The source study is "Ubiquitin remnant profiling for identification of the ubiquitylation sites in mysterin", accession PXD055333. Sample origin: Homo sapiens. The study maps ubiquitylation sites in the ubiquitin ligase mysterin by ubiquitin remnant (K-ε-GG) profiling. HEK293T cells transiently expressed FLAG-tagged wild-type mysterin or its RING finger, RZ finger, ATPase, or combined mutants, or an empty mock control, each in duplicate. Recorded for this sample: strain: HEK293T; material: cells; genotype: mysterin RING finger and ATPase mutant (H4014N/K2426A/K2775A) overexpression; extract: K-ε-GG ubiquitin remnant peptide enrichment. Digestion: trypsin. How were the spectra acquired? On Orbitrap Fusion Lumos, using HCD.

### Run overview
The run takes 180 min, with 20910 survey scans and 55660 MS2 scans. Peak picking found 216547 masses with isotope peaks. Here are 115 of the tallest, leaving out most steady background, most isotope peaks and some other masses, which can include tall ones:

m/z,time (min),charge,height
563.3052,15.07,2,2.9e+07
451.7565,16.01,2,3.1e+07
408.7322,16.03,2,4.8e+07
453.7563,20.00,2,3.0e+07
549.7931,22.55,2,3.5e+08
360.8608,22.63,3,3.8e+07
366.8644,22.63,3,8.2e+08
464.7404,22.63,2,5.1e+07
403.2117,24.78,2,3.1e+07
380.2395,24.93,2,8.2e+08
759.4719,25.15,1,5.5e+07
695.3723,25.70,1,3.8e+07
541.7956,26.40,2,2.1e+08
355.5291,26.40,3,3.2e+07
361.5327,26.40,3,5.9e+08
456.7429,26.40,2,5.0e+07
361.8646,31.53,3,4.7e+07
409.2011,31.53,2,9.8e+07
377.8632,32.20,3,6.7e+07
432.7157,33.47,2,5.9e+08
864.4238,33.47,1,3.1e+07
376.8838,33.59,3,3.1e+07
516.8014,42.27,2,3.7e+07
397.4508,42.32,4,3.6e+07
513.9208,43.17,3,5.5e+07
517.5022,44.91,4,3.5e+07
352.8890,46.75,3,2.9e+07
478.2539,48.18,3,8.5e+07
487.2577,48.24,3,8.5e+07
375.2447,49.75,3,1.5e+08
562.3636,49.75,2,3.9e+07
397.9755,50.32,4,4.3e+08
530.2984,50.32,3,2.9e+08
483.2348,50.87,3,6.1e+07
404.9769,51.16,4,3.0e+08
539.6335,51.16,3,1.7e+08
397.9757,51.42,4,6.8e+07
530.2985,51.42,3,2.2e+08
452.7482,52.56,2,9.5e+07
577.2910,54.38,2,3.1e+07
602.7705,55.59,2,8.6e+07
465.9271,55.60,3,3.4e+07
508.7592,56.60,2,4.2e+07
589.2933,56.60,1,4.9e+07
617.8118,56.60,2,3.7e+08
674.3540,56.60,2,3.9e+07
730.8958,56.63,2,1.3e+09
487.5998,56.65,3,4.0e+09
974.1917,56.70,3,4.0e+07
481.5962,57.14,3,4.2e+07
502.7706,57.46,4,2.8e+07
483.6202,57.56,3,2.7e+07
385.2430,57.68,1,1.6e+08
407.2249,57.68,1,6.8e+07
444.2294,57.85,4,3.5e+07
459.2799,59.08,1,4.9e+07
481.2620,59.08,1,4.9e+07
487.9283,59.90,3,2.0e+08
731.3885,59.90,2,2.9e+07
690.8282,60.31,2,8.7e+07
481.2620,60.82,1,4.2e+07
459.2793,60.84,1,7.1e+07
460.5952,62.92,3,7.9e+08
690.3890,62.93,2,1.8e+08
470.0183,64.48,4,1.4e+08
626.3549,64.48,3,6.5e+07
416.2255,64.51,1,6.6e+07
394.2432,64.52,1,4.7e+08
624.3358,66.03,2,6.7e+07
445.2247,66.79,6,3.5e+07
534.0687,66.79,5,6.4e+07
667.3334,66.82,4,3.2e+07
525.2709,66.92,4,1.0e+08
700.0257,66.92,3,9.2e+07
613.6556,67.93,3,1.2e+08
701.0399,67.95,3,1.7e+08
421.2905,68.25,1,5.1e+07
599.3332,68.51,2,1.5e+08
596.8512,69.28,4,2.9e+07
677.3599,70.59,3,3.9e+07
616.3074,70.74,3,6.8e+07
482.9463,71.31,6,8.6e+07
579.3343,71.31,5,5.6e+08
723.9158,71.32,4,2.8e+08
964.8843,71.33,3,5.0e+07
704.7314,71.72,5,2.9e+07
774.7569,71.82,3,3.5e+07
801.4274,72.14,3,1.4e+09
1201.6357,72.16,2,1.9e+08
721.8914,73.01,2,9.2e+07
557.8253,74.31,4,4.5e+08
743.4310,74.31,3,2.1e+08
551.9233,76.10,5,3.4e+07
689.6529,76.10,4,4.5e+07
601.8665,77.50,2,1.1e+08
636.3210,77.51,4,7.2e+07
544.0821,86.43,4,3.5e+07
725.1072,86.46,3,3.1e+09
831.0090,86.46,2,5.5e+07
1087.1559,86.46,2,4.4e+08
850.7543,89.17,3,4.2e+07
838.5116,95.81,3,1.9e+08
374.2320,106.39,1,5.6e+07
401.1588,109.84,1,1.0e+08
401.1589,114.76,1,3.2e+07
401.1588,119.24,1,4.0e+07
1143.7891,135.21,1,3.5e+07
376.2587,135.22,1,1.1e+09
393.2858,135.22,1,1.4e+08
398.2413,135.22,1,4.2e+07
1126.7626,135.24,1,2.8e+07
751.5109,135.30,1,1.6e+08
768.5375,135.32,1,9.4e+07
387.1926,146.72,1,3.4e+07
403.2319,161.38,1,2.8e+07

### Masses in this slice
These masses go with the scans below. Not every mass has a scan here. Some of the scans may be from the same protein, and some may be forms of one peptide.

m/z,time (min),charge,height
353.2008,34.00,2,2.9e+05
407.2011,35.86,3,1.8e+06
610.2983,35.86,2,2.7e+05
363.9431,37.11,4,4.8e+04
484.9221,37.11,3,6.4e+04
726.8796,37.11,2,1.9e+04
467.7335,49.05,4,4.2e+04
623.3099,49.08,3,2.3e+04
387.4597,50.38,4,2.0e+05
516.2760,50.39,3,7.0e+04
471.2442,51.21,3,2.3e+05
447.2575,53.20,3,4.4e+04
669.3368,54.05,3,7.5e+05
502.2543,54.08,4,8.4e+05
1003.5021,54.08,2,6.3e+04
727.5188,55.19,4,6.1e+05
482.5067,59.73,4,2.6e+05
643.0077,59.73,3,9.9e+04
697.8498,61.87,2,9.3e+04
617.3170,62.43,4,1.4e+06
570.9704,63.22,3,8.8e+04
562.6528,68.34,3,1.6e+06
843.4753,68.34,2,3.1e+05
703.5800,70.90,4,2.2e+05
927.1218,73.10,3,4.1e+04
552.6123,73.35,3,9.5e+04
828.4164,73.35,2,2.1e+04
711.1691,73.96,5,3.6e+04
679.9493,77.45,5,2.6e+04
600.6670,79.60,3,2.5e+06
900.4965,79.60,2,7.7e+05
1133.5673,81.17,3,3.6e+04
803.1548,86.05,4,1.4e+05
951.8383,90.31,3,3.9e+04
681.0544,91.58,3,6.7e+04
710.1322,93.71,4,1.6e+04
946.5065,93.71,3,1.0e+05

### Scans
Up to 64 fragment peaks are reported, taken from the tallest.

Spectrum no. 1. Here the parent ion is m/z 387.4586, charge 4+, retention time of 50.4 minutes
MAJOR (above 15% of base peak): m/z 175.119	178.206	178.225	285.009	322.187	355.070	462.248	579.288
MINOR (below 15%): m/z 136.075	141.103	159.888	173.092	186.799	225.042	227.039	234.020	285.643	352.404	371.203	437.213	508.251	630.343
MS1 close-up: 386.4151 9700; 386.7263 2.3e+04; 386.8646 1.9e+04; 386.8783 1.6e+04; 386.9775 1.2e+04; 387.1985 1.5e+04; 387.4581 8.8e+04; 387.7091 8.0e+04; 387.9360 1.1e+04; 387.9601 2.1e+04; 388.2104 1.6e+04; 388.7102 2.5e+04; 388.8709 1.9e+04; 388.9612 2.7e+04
Peptide candidates:
- LQHYAK[+114.0429]IAADFR, probable
Protein: Heat shock protein 105 kDa (HSPH1, Q92598)
Identified fragments: 175.119: y1 | 322.187: y2 | 437.213: y3 | 508.251: y4 | 579.288: y5 | 136.075: imm. Y

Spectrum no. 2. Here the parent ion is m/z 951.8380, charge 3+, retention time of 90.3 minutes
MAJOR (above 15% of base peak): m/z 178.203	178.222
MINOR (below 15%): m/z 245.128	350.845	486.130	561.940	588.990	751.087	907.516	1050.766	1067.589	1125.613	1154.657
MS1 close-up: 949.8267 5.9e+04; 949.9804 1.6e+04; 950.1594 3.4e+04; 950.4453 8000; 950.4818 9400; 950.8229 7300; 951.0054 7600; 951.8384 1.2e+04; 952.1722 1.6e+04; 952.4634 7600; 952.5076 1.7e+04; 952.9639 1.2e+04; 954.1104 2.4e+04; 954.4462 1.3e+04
Peptide candidates:
- IMLFTGGPPTQGPGM[+15.9949]VVGDELK[+114.0429]IPIR, uncertain
- IM[+15.9949]LFTGGPPTQGPGMVVGDELK[+114.0429]IPIR, outside chance
Protein: Protein transport protein Sec23B (SEC23B, Q15437), if the peptide is right
Identified fragments, taking the likeliest candidate: 1154.657: y9 | 1067.589: y19^2 | 245.128: b2

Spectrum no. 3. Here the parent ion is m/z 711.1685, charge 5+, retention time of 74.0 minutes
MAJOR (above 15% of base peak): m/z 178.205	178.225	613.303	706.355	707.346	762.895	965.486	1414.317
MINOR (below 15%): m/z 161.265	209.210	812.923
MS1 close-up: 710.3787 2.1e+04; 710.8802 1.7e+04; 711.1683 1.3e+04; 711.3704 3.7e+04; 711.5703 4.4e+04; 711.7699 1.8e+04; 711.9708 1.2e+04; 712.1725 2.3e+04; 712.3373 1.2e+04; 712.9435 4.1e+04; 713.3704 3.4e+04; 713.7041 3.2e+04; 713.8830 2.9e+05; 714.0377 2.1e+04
Peptide candidates:
- LK[+114.0429]ETAENSLKKPVTDC[+57.0215]VISVPSFFTDAERR, outside chance
- LKETAENSLKK[+114.0429]PVTDC[+57.0215]VISVPSFFTDAERR, outside chance
- LKETAENSLK[+114.0429]KPVTDC[+57.0215]VISVPSFFTDAERR, outside chance
Protein: Heat shock protein 105 kDa (HSPH1, Q92598), if the peptide is right
Identified fragments, taking the likeliest candidate: 613.303: y10^2 | 706.355: y12^2 | 762.895: y13^2

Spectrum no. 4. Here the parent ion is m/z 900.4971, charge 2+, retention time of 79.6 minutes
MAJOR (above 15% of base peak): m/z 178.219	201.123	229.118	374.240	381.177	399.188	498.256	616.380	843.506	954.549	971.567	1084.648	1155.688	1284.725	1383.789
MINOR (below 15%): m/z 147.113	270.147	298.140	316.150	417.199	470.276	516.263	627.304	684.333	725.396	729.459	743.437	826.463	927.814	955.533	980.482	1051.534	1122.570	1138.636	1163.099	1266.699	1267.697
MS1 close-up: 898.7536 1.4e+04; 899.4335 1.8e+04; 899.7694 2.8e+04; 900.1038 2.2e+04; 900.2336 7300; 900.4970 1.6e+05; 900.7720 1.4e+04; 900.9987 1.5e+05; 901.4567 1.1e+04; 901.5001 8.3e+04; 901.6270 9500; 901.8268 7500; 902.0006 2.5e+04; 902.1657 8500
Peptide candidates:
- DLSTVEALQNLK[+114.0429]NLK, secure
Protein: Acidic leucine-rich nuclear phosphoprotein 32 family member E (ANP32E, Q9BTT0)
Identified fragments: 147.113: y1 | 374.240: y3 | 616.380: y4 | 729.459: y5 | 843.506: y6 | 971.567: y7 | 1084.648: y8 | 1155.688: y9 | 1284.725: y10 | 1383.789: y11 | 229.118: b2 | 316.150: b3 | 417.199: b4 | 516.263: b5 | 954.549: y7-NH3 | 1267.697: y10-NH3 | 298.140: b3-H2O | 399.188: b4-H2O | 498.256: b5-H2O | 627.304: b6-H2O | 201.123: a2 | 470.276: int(NLK[+114.0429])

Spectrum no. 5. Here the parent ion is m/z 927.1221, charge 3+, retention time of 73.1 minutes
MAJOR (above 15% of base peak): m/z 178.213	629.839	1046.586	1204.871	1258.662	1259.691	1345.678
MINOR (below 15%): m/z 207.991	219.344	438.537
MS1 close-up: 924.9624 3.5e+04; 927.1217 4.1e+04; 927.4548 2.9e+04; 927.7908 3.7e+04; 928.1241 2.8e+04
Peptide candidates:
- WKGDNSSVSSLC[+57.0215]ISPDGK[+114.0429]MLLSAGR, uncertain
Protein: WD repeat-containing protein 43 (WDR43, Q15061), if the peptide is right
Identified fragments: 1046.586: y9 | 1258.662: y11 | 629.839: y11^2 | 1345.678: y12

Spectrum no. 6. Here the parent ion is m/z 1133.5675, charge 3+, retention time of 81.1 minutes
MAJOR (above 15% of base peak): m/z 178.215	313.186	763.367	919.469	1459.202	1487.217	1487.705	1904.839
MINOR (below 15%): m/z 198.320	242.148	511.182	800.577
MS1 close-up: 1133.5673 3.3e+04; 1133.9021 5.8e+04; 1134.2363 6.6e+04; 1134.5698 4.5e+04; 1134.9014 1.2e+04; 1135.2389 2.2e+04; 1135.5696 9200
Peptide candidates:
- IAGAIGPC[+57.0215]VSLNVK[+114.0429]GPC[+57.0215]VSENELGVGGTSQWK, uncertain
Protein: Protein transport protein Sec23B (SEC23B, Q15437), if the peptide is right
Identified fragments: 763.367: y7 | 919.469: y9 | 1487.217: y27^2 | 242.148: b3 | 313.186: b4

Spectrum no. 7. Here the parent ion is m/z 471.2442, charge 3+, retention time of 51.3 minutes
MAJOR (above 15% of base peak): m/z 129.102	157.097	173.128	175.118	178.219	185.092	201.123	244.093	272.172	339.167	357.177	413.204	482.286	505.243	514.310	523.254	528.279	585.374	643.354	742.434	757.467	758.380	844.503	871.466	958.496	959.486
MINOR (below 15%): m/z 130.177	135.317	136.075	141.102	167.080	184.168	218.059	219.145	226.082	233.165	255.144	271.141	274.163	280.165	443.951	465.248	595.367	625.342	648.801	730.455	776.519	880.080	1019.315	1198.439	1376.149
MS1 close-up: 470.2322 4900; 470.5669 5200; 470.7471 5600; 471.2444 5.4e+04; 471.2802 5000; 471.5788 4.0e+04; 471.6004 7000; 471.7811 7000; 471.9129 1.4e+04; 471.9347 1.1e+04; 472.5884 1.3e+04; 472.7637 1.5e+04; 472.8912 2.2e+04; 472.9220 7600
Peptide candidates:
- QDLPSLDEK[+114.0429]PR, secure
Protein: Heat shock protein 105 kDa (HSPH1, Q92598)
Identified fragments: 175.118: y1 | 272.172: y2 | 514.310: y3 | 643.354: y4 | 758.380: y5 | 871.466: y6 | 958.496: y7 | 528.279: y8^2 | 244.093: b2 | 357.177: b3 | 255.144: y2-NH3 | 625.342: y4-H2O | 226.082: b2-H2O | 339.167: b3-H2O | 523.254: b5-H2O | 157.097: int(PS-CO) | 167.080: int(PS-H2O) | 173.128: int(SL-CO) | 185.092: int(PS) | 201.123: int(SL) | 413.204: int(DLPS)

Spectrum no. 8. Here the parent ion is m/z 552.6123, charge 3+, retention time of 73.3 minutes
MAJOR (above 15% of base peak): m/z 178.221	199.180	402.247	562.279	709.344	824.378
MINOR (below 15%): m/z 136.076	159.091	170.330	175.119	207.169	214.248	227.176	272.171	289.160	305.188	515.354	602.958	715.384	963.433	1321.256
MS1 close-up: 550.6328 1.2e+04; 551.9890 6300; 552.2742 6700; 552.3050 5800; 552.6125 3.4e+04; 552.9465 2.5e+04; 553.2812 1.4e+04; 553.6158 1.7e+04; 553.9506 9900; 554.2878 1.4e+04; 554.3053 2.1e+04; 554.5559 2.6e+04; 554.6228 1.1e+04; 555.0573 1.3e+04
Peptide candidates:
- LLK[+114.0429]DFTDFC[+57.0215]INR, secure
Protein: GATOR1 complex protein DEPDC5 (DEPDC5, O75140)
Identified fragments: 175.119: y1 | 289.160: y2 | 402.247: y3 | 562.279: y4 | 709.344: y5 | 824.378: y6 | 227.176: b2 | 199.180: a2

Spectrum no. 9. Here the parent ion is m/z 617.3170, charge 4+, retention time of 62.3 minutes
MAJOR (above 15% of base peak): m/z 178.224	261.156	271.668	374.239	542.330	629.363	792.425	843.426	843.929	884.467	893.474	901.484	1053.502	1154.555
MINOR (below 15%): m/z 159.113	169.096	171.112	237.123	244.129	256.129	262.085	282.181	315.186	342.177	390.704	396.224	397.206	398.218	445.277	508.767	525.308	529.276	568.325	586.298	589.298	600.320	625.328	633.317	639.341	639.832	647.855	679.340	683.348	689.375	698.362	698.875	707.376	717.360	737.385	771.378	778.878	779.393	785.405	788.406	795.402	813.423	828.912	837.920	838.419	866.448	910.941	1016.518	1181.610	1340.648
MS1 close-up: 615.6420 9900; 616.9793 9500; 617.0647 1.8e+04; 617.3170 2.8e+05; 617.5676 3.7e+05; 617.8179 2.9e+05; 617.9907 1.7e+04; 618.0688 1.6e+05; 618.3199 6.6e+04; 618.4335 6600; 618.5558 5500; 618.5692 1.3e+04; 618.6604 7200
Peptide candidates:
- LGFLHSGTAK[+114.0429]SVTC[+57.0215]TYSPALNK, secure
Protein: Cellular tumor antigen p53 (TP53, P04637)
Identified fragments: 261.156: y2 | 374.239: y3 | 445.277: y4 | 542.330: y5 | 271.668: y5^2 | 629.363: y6 | 315.186: y6^2 | 792.425: y7 | 893.474: y8 | 1053.502: y9 | 1154.555: y10 | 1340.648: y12 | 679.340: y18^3 | 171.112: b2 | 568.325: b5 | 813.423: b8 | 884.467: b9 | 707.376: b13^2 | 837.920: b15^2 | 244.129: y2-NH3 | 525.308: y5-NH3 | 866.448: b9-H2O | 647.855: b12-H2O^2 | 698.875: b13-NH3^2 | 778.878: b14-NH3^2 | 828.912: b15-H2O^2 | 910.941: b16-NH3^2 | 169.096: int(PA) | 256.129: int(SPA) | 262.085: int(TC[+57.0215]) | 282.181: int(PAL) | 396.224: int(PALN) | 398.218: int(FLH) | 838.419: b15^2 iso1

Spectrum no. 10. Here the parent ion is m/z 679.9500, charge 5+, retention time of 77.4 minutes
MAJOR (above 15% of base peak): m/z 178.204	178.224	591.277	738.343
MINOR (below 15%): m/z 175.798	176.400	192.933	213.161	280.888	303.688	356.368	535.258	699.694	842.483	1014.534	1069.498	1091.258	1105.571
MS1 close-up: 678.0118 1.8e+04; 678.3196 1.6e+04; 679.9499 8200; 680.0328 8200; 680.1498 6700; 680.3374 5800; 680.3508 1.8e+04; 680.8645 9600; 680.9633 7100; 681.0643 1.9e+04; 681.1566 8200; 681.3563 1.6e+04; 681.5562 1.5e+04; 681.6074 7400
Peptide candidates:
- LK[+114.0429]ETAENSLKKPVTDC[+57.0215]VISVPSFFTDAER, outside chance
- LKETAENSLK[+114.0429]KPVTDC[+57.0215]VISVPSFFTDAER, outside chance
- LKETAENSLKK[+114.0429]PVTDC[+57.0215]VISVPSFFTDAER, outside chance
Protein: Heat shock protein 105 kDa (HSPH1, Q92598), if the peptide is right
Identified fragments, taking the likeliest candidate: 591.277: y5 | 738.343: y6 | 1069.498: y9 | 535.258: y9^2 | 1014.534: b17^2 | 1105.571: b19-H2O^2

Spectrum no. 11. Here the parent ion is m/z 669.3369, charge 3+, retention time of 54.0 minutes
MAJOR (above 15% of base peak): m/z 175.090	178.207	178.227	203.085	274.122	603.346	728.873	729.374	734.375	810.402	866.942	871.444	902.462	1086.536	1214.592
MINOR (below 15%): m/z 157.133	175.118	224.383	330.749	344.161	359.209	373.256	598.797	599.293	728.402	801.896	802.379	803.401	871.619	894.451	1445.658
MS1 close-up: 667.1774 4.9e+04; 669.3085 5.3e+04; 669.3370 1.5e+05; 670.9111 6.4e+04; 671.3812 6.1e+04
Peptide candidates:
- AMAIYK[+114.0429]QSQHMTEVVR, secure
Protein: Cellular tumor antigen p53 (TP53, P04637)
Identified fragments: 175.118: y1 | 373.256: y3 | 603.346: y5 | 871.444: y7 | 1086.536: y9 | 1214.592: y10 | 728.873: y11^2 | 810.402: y12^2 | 866.942: y13^2 | 902.462: y14^2 | 203.085: b2 | 274.122: b3 | 598.797: y10-H2O^2 | 599.293: y10-NH3^2 | 801.896: y12-NH3^2 | 175.090: a2 | 729.374: y11^2 iso1

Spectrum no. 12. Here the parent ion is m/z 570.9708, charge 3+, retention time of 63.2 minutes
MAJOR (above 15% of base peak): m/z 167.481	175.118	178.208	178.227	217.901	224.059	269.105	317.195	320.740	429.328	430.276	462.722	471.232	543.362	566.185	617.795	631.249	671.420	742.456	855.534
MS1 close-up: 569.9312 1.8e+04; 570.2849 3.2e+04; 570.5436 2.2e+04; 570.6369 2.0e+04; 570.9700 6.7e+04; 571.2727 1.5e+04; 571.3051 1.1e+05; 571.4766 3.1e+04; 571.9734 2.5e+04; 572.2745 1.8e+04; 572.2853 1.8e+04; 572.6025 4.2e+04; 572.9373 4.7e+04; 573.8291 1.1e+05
Peptide candidates:
- HMESEK[+114.0429]LAQILAAR, secure
Protein: Deubiquitinase OTUD6B (OTUD6B, Q8N6M0)
Identified fragments: 175.118: y1 | 317.195: y3 | 430.276: y4 | 543.362: y5 | 671.420: y6 | 742.456: y7 | 855.534: y8 | 269.105: b2

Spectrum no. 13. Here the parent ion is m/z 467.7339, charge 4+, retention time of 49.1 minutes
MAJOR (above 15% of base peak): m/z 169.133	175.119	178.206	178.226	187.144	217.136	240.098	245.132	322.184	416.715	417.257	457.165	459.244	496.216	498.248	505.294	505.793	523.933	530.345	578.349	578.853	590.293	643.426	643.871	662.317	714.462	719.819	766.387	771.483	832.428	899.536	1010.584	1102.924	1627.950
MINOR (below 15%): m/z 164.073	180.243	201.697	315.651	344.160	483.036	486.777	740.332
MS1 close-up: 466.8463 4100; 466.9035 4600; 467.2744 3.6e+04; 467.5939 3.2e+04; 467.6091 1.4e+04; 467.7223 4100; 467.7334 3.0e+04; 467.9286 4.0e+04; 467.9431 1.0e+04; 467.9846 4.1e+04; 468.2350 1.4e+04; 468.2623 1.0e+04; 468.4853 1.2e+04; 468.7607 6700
Peptide candidates:
- TLSKDDVNYK[+114.0429]MHFR, secure
Protein: Phosphatidylserine synthase 1 (PTDSS1, P48651)
Identified fragments: 175.119: y1 | 322.184: y2 | 459.244: y3 | 590.293: y4 | 832.428: y5 | 416.715: y5^2 | 498.248: y6^2 | 662.317: y9^2 | 719.819: y10^2 | 187.144: a2

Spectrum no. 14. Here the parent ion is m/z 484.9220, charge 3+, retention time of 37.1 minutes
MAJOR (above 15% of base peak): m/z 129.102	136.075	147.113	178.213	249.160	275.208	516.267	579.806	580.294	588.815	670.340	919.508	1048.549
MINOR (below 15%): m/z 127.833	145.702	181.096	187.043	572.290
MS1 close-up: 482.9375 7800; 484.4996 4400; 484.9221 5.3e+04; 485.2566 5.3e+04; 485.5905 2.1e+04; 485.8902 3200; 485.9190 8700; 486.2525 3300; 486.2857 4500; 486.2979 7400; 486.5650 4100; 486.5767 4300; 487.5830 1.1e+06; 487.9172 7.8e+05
Peptide candidates:
- LYQEC[+57.0215]EK[+114.0429]LKK, probable
Protein: Heat shock protein 105 kDa (HSPH1, Q92598) (or a close relative)
Identified fragments: 147.113: y1 | 275.208: y2 | 919.508: y6 | 1048.549: y7 | 588.815: y8^2 | 670.340: y9^2 | 129.102: y1-H2O | 516.267: y7-NH3^2 | 579.806: y8-H2O^2 | 580.294: y8-NH3^2 | 249.160: a2 | 136.075: imm. Y

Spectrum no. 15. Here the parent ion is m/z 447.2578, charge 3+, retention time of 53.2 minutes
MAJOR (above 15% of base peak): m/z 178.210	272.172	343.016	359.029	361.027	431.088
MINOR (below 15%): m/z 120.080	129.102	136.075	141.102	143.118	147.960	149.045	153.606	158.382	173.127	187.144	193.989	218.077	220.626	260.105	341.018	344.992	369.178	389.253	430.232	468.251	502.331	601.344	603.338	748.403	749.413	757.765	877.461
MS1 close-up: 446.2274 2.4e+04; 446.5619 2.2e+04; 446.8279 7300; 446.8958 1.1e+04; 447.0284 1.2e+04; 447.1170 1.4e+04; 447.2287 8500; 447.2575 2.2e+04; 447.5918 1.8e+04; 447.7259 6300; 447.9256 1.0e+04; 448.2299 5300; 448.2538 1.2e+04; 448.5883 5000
Peptide candidates:
- [-17.0265]-QKEVEQLIK[+114.0429]K, favoured
- [-17.0265]-QKEVEQLIKK[+114.0429], outside chance
Protein: Proteasome subunit alpha type-4 (PSMA4, P25789)
Identified fragments, taking the likeliest candidate: 389.253: y2 | 502.331: y3 | 369.178: b3 | 468.251: b4 | 129.102: y1-H2O

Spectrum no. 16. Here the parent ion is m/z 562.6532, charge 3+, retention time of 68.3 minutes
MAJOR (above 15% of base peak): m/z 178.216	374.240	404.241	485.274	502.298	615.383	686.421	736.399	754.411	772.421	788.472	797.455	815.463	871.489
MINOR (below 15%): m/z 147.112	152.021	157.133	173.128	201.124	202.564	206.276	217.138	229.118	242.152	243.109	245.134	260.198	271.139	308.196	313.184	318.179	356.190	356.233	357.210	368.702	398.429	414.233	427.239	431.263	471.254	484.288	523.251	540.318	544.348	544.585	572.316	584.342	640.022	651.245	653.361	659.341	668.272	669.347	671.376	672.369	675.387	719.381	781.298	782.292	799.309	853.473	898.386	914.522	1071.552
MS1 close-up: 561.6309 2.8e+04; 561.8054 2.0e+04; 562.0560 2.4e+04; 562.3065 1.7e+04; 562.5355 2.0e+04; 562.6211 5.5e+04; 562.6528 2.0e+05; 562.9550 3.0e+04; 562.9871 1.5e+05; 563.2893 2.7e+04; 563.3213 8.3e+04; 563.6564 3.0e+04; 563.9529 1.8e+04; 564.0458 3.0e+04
Peptide candidates:
- IK[+114.0429]DLSTVEALQNLK, secure
Protein: Acidic leucine-rich nuclear phosphoprotein 32 family member E (ANP32E, Q9BTT0)
Identified fragments: 147.112: y1 | 260.198: y2 | 374.240: y3 | 502.298: y4 | 615.383: y5 | 308.196: y5^2 | 686.421: y6 | 815.463: y7 | 914.522: y8 | 356.233: b2 | 471.254: b3 | 584.342: b4 | 671.376: b5 | 772.421: b6 | 871.489: b7 | 1071.552: b9 | 357.210: y3-NH3 | 484.288: y4-H2O | 485.274: y4-NH3 | 797.455: y7-H2O | 653.361: b5-H2O | 754.411: b6-H2O | 853.473: b7-H2O | 427.239: b7-H2O^2 | 173.128: int(LS-CO) | 201.124: int(LS) | 229.118: int(DL) | 242.152: int(LQ) | 243.109: int(QN)

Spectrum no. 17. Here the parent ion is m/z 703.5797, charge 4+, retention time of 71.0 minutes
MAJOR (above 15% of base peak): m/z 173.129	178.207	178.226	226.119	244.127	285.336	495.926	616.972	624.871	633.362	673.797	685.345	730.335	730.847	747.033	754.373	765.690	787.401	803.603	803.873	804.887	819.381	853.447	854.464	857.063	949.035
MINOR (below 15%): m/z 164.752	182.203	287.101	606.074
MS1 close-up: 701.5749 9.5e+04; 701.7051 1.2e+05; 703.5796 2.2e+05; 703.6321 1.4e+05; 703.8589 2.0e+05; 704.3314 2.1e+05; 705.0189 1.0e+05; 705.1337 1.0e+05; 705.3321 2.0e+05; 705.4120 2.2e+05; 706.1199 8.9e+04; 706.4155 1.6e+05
Peptide candidates:
- DKLC[+57.0215]GPYEK[+114.0429]FIC[+57.0215]EQDHQNFLR, probable
- DK[+114.0429]LC[+57.0215]GPYEKFIC[+57.0215]EQDHQNFLR, outside chance
Protein: Heat shock protein 105 kDa (HSPH1, Q92598)
Identified fragments, taking the likeliest candidate: 673.797: y10^2 | 730.335: y11^2 | 803.873: y12^2 | 616.972: y13^3 | 765.690: y17^3 | 244.127: b2 | 226.119: b2-H2O

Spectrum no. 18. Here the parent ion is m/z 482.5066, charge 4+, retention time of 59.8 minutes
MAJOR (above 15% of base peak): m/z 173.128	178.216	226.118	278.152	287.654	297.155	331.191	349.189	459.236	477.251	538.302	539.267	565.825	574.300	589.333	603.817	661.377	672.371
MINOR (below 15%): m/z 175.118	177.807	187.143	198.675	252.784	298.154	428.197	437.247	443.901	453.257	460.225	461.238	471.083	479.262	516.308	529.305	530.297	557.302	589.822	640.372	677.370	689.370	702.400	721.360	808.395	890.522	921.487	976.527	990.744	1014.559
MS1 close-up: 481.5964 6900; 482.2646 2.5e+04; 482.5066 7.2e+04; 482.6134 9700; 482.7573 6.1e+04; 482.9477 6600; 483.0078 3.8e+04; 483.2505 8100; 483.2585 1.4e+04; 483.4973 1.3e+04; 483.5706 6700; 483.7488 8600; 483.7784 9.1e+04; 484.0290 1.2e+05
Peptide candidates:
- VGK[+114.0429]LQLHQGMFPQAMK, secure
Protein: Histone-lysine N-methyltransferase SMYD3 (SMYD3, Q9H7B4)
Identified fragments: 278.152: y2 | 349.189: y3 | 477.251: y4 | 574.300: y5 | 287.654: y5^2 | 721.360: y6 | 640.372: b5 | 890.522: b7 | 538.302: b9^2 | 603.817: b10^2 | 677.370: b11^2 | 459.236: y4-H2O | 460.225: y4-NH3 | 437.247: b7-NH3^2 | 529.305: b9-H2O^2 | 297.155: int(PQA) | 428.197: int(PQAM)

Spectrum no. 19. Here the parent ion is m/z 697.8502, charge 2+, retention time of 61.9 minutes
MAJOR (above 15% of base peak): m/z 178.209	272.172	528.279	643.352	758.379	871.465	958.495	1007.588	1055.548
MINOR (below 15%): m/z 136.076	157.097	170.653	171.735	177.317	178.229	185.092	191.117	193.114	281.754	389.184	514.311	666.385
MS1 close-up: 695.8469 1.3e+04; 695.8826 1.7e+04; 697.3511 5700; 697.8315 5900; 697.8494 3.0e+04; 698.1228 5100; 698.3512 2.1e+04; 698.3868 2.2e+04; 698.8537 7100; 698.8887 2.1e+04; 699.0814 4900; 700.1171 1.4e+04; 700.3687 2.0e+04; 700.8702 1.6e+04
Relative to scan 7, the neutral mass is about 17.02 Da lighter. The peaks in common include scan 7's y2, y3, y4, y5, y6, y7 and y8^2.
Peptide candidates:
- [-17.0265]-QDLPSLDEK[+114.0429]PR, secure
Protein: Heat shock protein 105 kDa (HSPH1, Q92598)
Identified fragments: 272.172: y2 | 514.311: y3 | 643.352: y4 | 758.379: y5 | 871.465: y6 | 958.495: y7 | 1055.548: y8 | 528.279: y8^2 | 157.097: int(PS-CO) | 185.092: int(PS)

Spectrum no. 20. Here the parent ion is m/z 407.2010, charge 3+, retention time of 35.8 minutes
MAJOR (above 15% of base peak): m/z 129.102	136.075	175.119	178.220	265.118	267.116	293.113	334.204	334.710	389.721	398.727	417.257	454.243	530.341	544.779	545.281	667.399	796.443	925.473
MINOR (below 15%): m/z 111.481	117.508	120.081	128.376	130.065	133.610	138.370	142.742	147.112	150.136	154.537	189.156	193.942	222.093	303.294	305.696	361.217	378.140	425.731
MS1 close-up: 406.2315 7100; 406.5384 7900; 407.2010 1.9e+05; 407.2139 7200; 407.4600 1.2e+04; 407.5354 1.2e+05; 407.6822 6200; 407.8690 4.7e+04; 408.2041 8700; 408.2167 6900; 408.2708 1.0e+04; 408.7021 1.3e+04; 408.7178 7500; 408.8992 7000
Peptide candidates:
- MYEEHLK[+114.0429]R, secure
Protein: Enhancer of rudimentary homolog (ERH, P84090)
Identified fragments: 175.119: y1 | 417.257: y2 | 530.341: y3 | 667.399: y4 | 334.204: y4^2 | 796.443: y5 | 398.727: y5^2 | 544.779: y7^2 | 389.721: y5-H2O^2 | 454.243: y6-H2O^2 | 267.116: a2 | 265.118: int(YE-CO) | 293.113: int(YE) | 136.075: imm. Y

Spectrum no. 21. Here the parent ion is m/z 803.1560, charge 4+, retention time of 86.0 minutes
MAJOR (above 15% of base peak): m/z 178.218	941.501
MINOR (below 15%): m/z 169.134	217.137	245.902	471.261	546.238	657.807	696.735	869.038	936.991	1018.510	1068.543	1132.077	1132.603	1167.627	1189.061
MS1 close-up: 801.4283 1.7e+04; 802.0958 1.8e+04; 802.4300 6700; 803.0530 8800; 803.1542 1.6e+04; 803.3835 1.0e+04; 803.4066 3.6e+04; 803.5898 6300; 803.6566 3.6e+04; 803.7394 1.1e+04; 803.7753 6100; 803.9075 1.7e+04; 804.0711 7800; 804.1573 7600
Peptide candidates:
- LMNDMTAVALNYGIYK[+114.0429]QDLPSLDEKPR, uncertain
Protein: Heat shock protein 105 kDa (HSPH1, Q92598), if the peptide is right
Identified fragments: 941.501: y8 | 471.261: y8^2 | 936.991: y15^2 | 1018.510: y16^2 | 1132.077: y18^2 | 1167.627: y19^2 | 217.137: a2

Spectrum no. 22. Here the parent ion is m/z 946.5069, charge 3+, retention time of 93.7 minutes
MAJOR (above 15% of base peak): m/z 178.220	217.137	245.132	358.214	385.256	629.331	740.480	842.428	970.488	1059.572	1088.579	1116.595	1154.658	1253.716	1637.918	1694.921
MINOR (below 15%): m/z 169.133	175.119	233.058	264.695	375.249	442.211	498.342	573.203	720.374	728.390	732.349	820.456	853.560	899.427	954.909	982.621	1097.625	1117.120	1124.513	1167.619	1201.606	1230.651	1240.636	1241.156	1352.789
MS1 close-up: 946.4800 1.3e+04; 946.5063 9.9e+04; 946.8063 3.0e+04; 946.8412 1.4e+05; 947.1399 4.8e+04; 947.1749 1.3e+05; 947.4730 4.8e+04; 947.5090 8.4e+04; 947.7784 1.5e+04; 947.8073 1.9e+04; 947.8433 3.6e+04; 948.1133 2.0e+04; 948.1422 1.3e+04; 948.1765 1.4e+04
Peptide candidates:
- IMLFTGGPPTQGPGMVVGDELK[+114.0429]IPIR, secure
Protein: Protein transport protein Sec23B (SEC23B, Q15437)
Identified fragments: 175.119: y1 | 385.256: y3 | 498.342: y4 | 740.480: y5 | 853.560: y6 | 982.621: y7 | 1097.625: y8 | 1154.658: y9 | 1253.716: y10 | 1352.789: y11 | 1637.918: y14 | 1694.921: y15 | 1059.572: y19^2 | 1116.595: y21^2 | 1240.636: y23^2 | 245.132: b2 | 358.214: b3 | 720.374: b7 | 217.137: a2

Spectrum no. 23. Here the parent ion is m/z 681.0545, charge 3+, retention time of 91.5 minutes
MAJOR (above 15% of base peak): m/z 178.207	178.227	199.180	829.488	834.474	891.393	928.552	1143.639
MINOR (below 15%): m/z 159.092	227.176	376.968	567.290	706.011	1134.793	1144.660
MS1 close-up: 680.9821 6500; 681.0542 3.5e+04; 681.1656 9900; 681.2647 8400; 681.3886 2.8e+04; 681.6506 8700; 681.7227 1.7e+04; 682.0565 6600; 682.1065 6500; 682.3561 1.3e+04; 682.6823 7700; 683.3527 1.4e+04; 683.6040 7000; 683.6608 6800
Peptide candidates:
- LLM[+15.9949]PSQLVSQVGK[+114.0429]ELLR, probable
Protein: DNA damage-inducible transcript 4 protein (DDIT4, Q9NX09)
Identified fragments: 829.488: y6 | 928.552: y7 | 1143.639: y9 | 834.474: y14^2 | 227.176: b2 | 199.180: a2

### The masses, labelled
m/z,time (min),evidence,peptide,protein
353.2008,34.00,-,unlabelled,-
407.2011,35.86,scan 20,MYEEHLK[+114.0429]R,ERH
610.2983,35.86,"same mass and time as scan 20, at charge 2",MYEEHLK[+114.0429]R,ERH
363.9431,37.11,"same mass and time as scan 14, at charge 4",LYQEC[+57.0215]EK[+114.0429]LKK,HSPH1 (or a close relative)
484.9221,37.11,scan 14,LYQEC[+57.0215]EK[+114.0429]LKK,HSPH1 (or a close relative)
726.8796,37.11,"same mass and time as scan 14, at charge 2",LYQEC[+57.0215]EK[+114.0429]LKK,HSPH1 (or a close relative)
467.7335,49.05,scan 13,TLSKDDVNYK[+114.0429]MHFR,PTDSS1
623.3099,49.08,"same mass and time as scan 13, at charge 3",TLSKDDVNYK[+114.0429]MHFR,PTDSS1
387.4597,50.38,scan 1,LQHYAK[+114.0429]IAADFR,HSPH1
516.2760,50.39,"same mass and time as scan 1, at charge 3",LQHYAK[+114.0429]IAADFR,HSPH1
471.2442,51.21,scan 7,QDLPSLDEK[+114.0429]PR,HSPH1
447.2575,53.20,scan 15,[-17.0265]-QKEVEQLIK[+114.0429]K (site uncertain),PSMA4
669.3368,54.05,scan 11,AMAIYK[+114.0429]QSQHMTEVVR,TP53
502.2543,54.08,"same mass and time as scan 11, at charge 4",AMAIYK[+114.0429]QSQHMTEVVR,TP53
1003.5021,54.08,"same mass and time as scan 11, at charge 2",AMAIYK[+114.0429]QSQHMTEVVR,TP53
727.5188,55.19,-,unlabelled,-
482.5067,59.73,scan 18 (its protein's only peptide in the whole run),VGK[+114.0429]LQLHQGMFPQAMK,SMYD3 (rests on one peptide)
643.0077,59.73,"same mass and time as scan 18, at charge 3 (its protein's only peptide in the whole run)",VGK[+114.0429]LQLHQGMFPQAMK,SMYD3 (rests on one peptide)
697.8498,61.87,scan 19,[-17.0265]-QDLPSLDEK[+114.0429]PR,HSPH1
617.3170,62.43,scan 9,LGFLHSGTAK[+114.0429]SVTC[+57.0215]TYSPALNK,TP53
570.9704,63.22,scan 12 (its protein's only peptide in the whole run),HMESEK[+114.0429]LAQILAAR,OTUD6B (rests on one peptide)
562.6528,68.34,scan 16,IK[+114.0429]DLSTVEALQNLK,ANP32E
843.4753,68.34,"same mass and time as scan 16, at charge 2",IK[+114.0429]DLSTVEALQNLK,ANP32E
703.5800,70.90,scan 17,DKLC[+57.0215]GPYEK[+114.0429]FIC[+57.0215]EQDHQNFLR (site uncertain),HSPH1
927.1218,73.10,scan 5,WKGDNSSVSSLC[+57.0215]ISPDGK[+114.0429]MLLSAGR (uncertain),"WDR43, if the peptide is right"
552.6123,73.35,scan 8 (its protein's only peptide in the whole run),LLK[+114.0429]DFTDFC[+57.0215]INR,DEPDC5 (rests on one peptide)
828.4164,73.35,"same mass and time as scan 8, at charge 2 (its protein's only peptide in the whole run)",LLK[+114.0429]DFTDFC[+57.0215]INR,DEPDC5 (rests on one peptide)
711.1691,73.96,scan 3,LK[+114.0429]ETAENSLKKPVTDC[+57.0215]VISVPSFFTDAERR (only a guess),"HSPH1, if the peptide is right"
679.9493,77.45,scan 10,LK[+114.0429]ETAENSLKKPVTDC[+57.0215]VISVPSFFTDAER (only a guess),"HSPH1, if the peptide is right"
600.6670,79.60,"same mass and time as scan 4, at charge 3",DLSTVEALQNLK[+114.0429]NLK,ANP32E
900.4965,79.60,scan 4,DLSTVEALQNLK[+114.0429]NLK,ANP32E
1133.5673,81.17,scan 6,IAGAIGPC[+57.0215]VSLNVK[+114.0429]GPC[+57.0215]VSENELGVGGTSQWK (uncertain),"SEC23B, if the peptide is right"
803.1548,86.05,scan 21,LMNDMTAVALNYGIYK[+114.0429]QDLPSLDEKPR (uncertain),"HSPH1, if the peptide is right"
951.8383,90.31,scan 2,IMLFTGGPPTQGPGM[+15.9949]VVGDELK[+114.0429]IPIR (only a guess),"SEC23B, if the peptide is right"
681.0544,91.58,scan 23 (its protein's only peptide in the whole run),LLM[+15.9949]PSQLVSQVGK[+114.0429]ELLR,DDIT4 (rests on one peptide)
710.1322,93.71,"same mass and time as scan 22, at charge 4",IMLFTGGPPTQGPGMVVGDELK[+114.0429]IPIR,SEC23B
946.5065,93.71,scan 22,IMLFTGGPPTQGPGMVVGDELK[+114.0429]IPIR,SEC23B

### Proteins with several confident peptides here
- Scans 1, 7, 14, 17 and 19: 4 peptides of Heat shock protein 105 kDa (HSPH1, Q92598). These scans cover residues 186-196, 266-275, 647-667 and 723-734 of its 858 residues. 1 of the peptides could also come from a close relative. Scans 3, 10 and 21 may belong here too.
- Scans 4 and 16: 2 peptides of Acidic leucine-rich nuclear phosphoprotein 32 family member E (ANP32E, Q9BTT0). These scans cover residues 100-116 of its 268 residues.
- Scans 9 and 11: 2 peptides of Cellular tumor antigen p53 (TP53, P04637). These scans cover residues 111-132 and 159-174 of its 393 residues.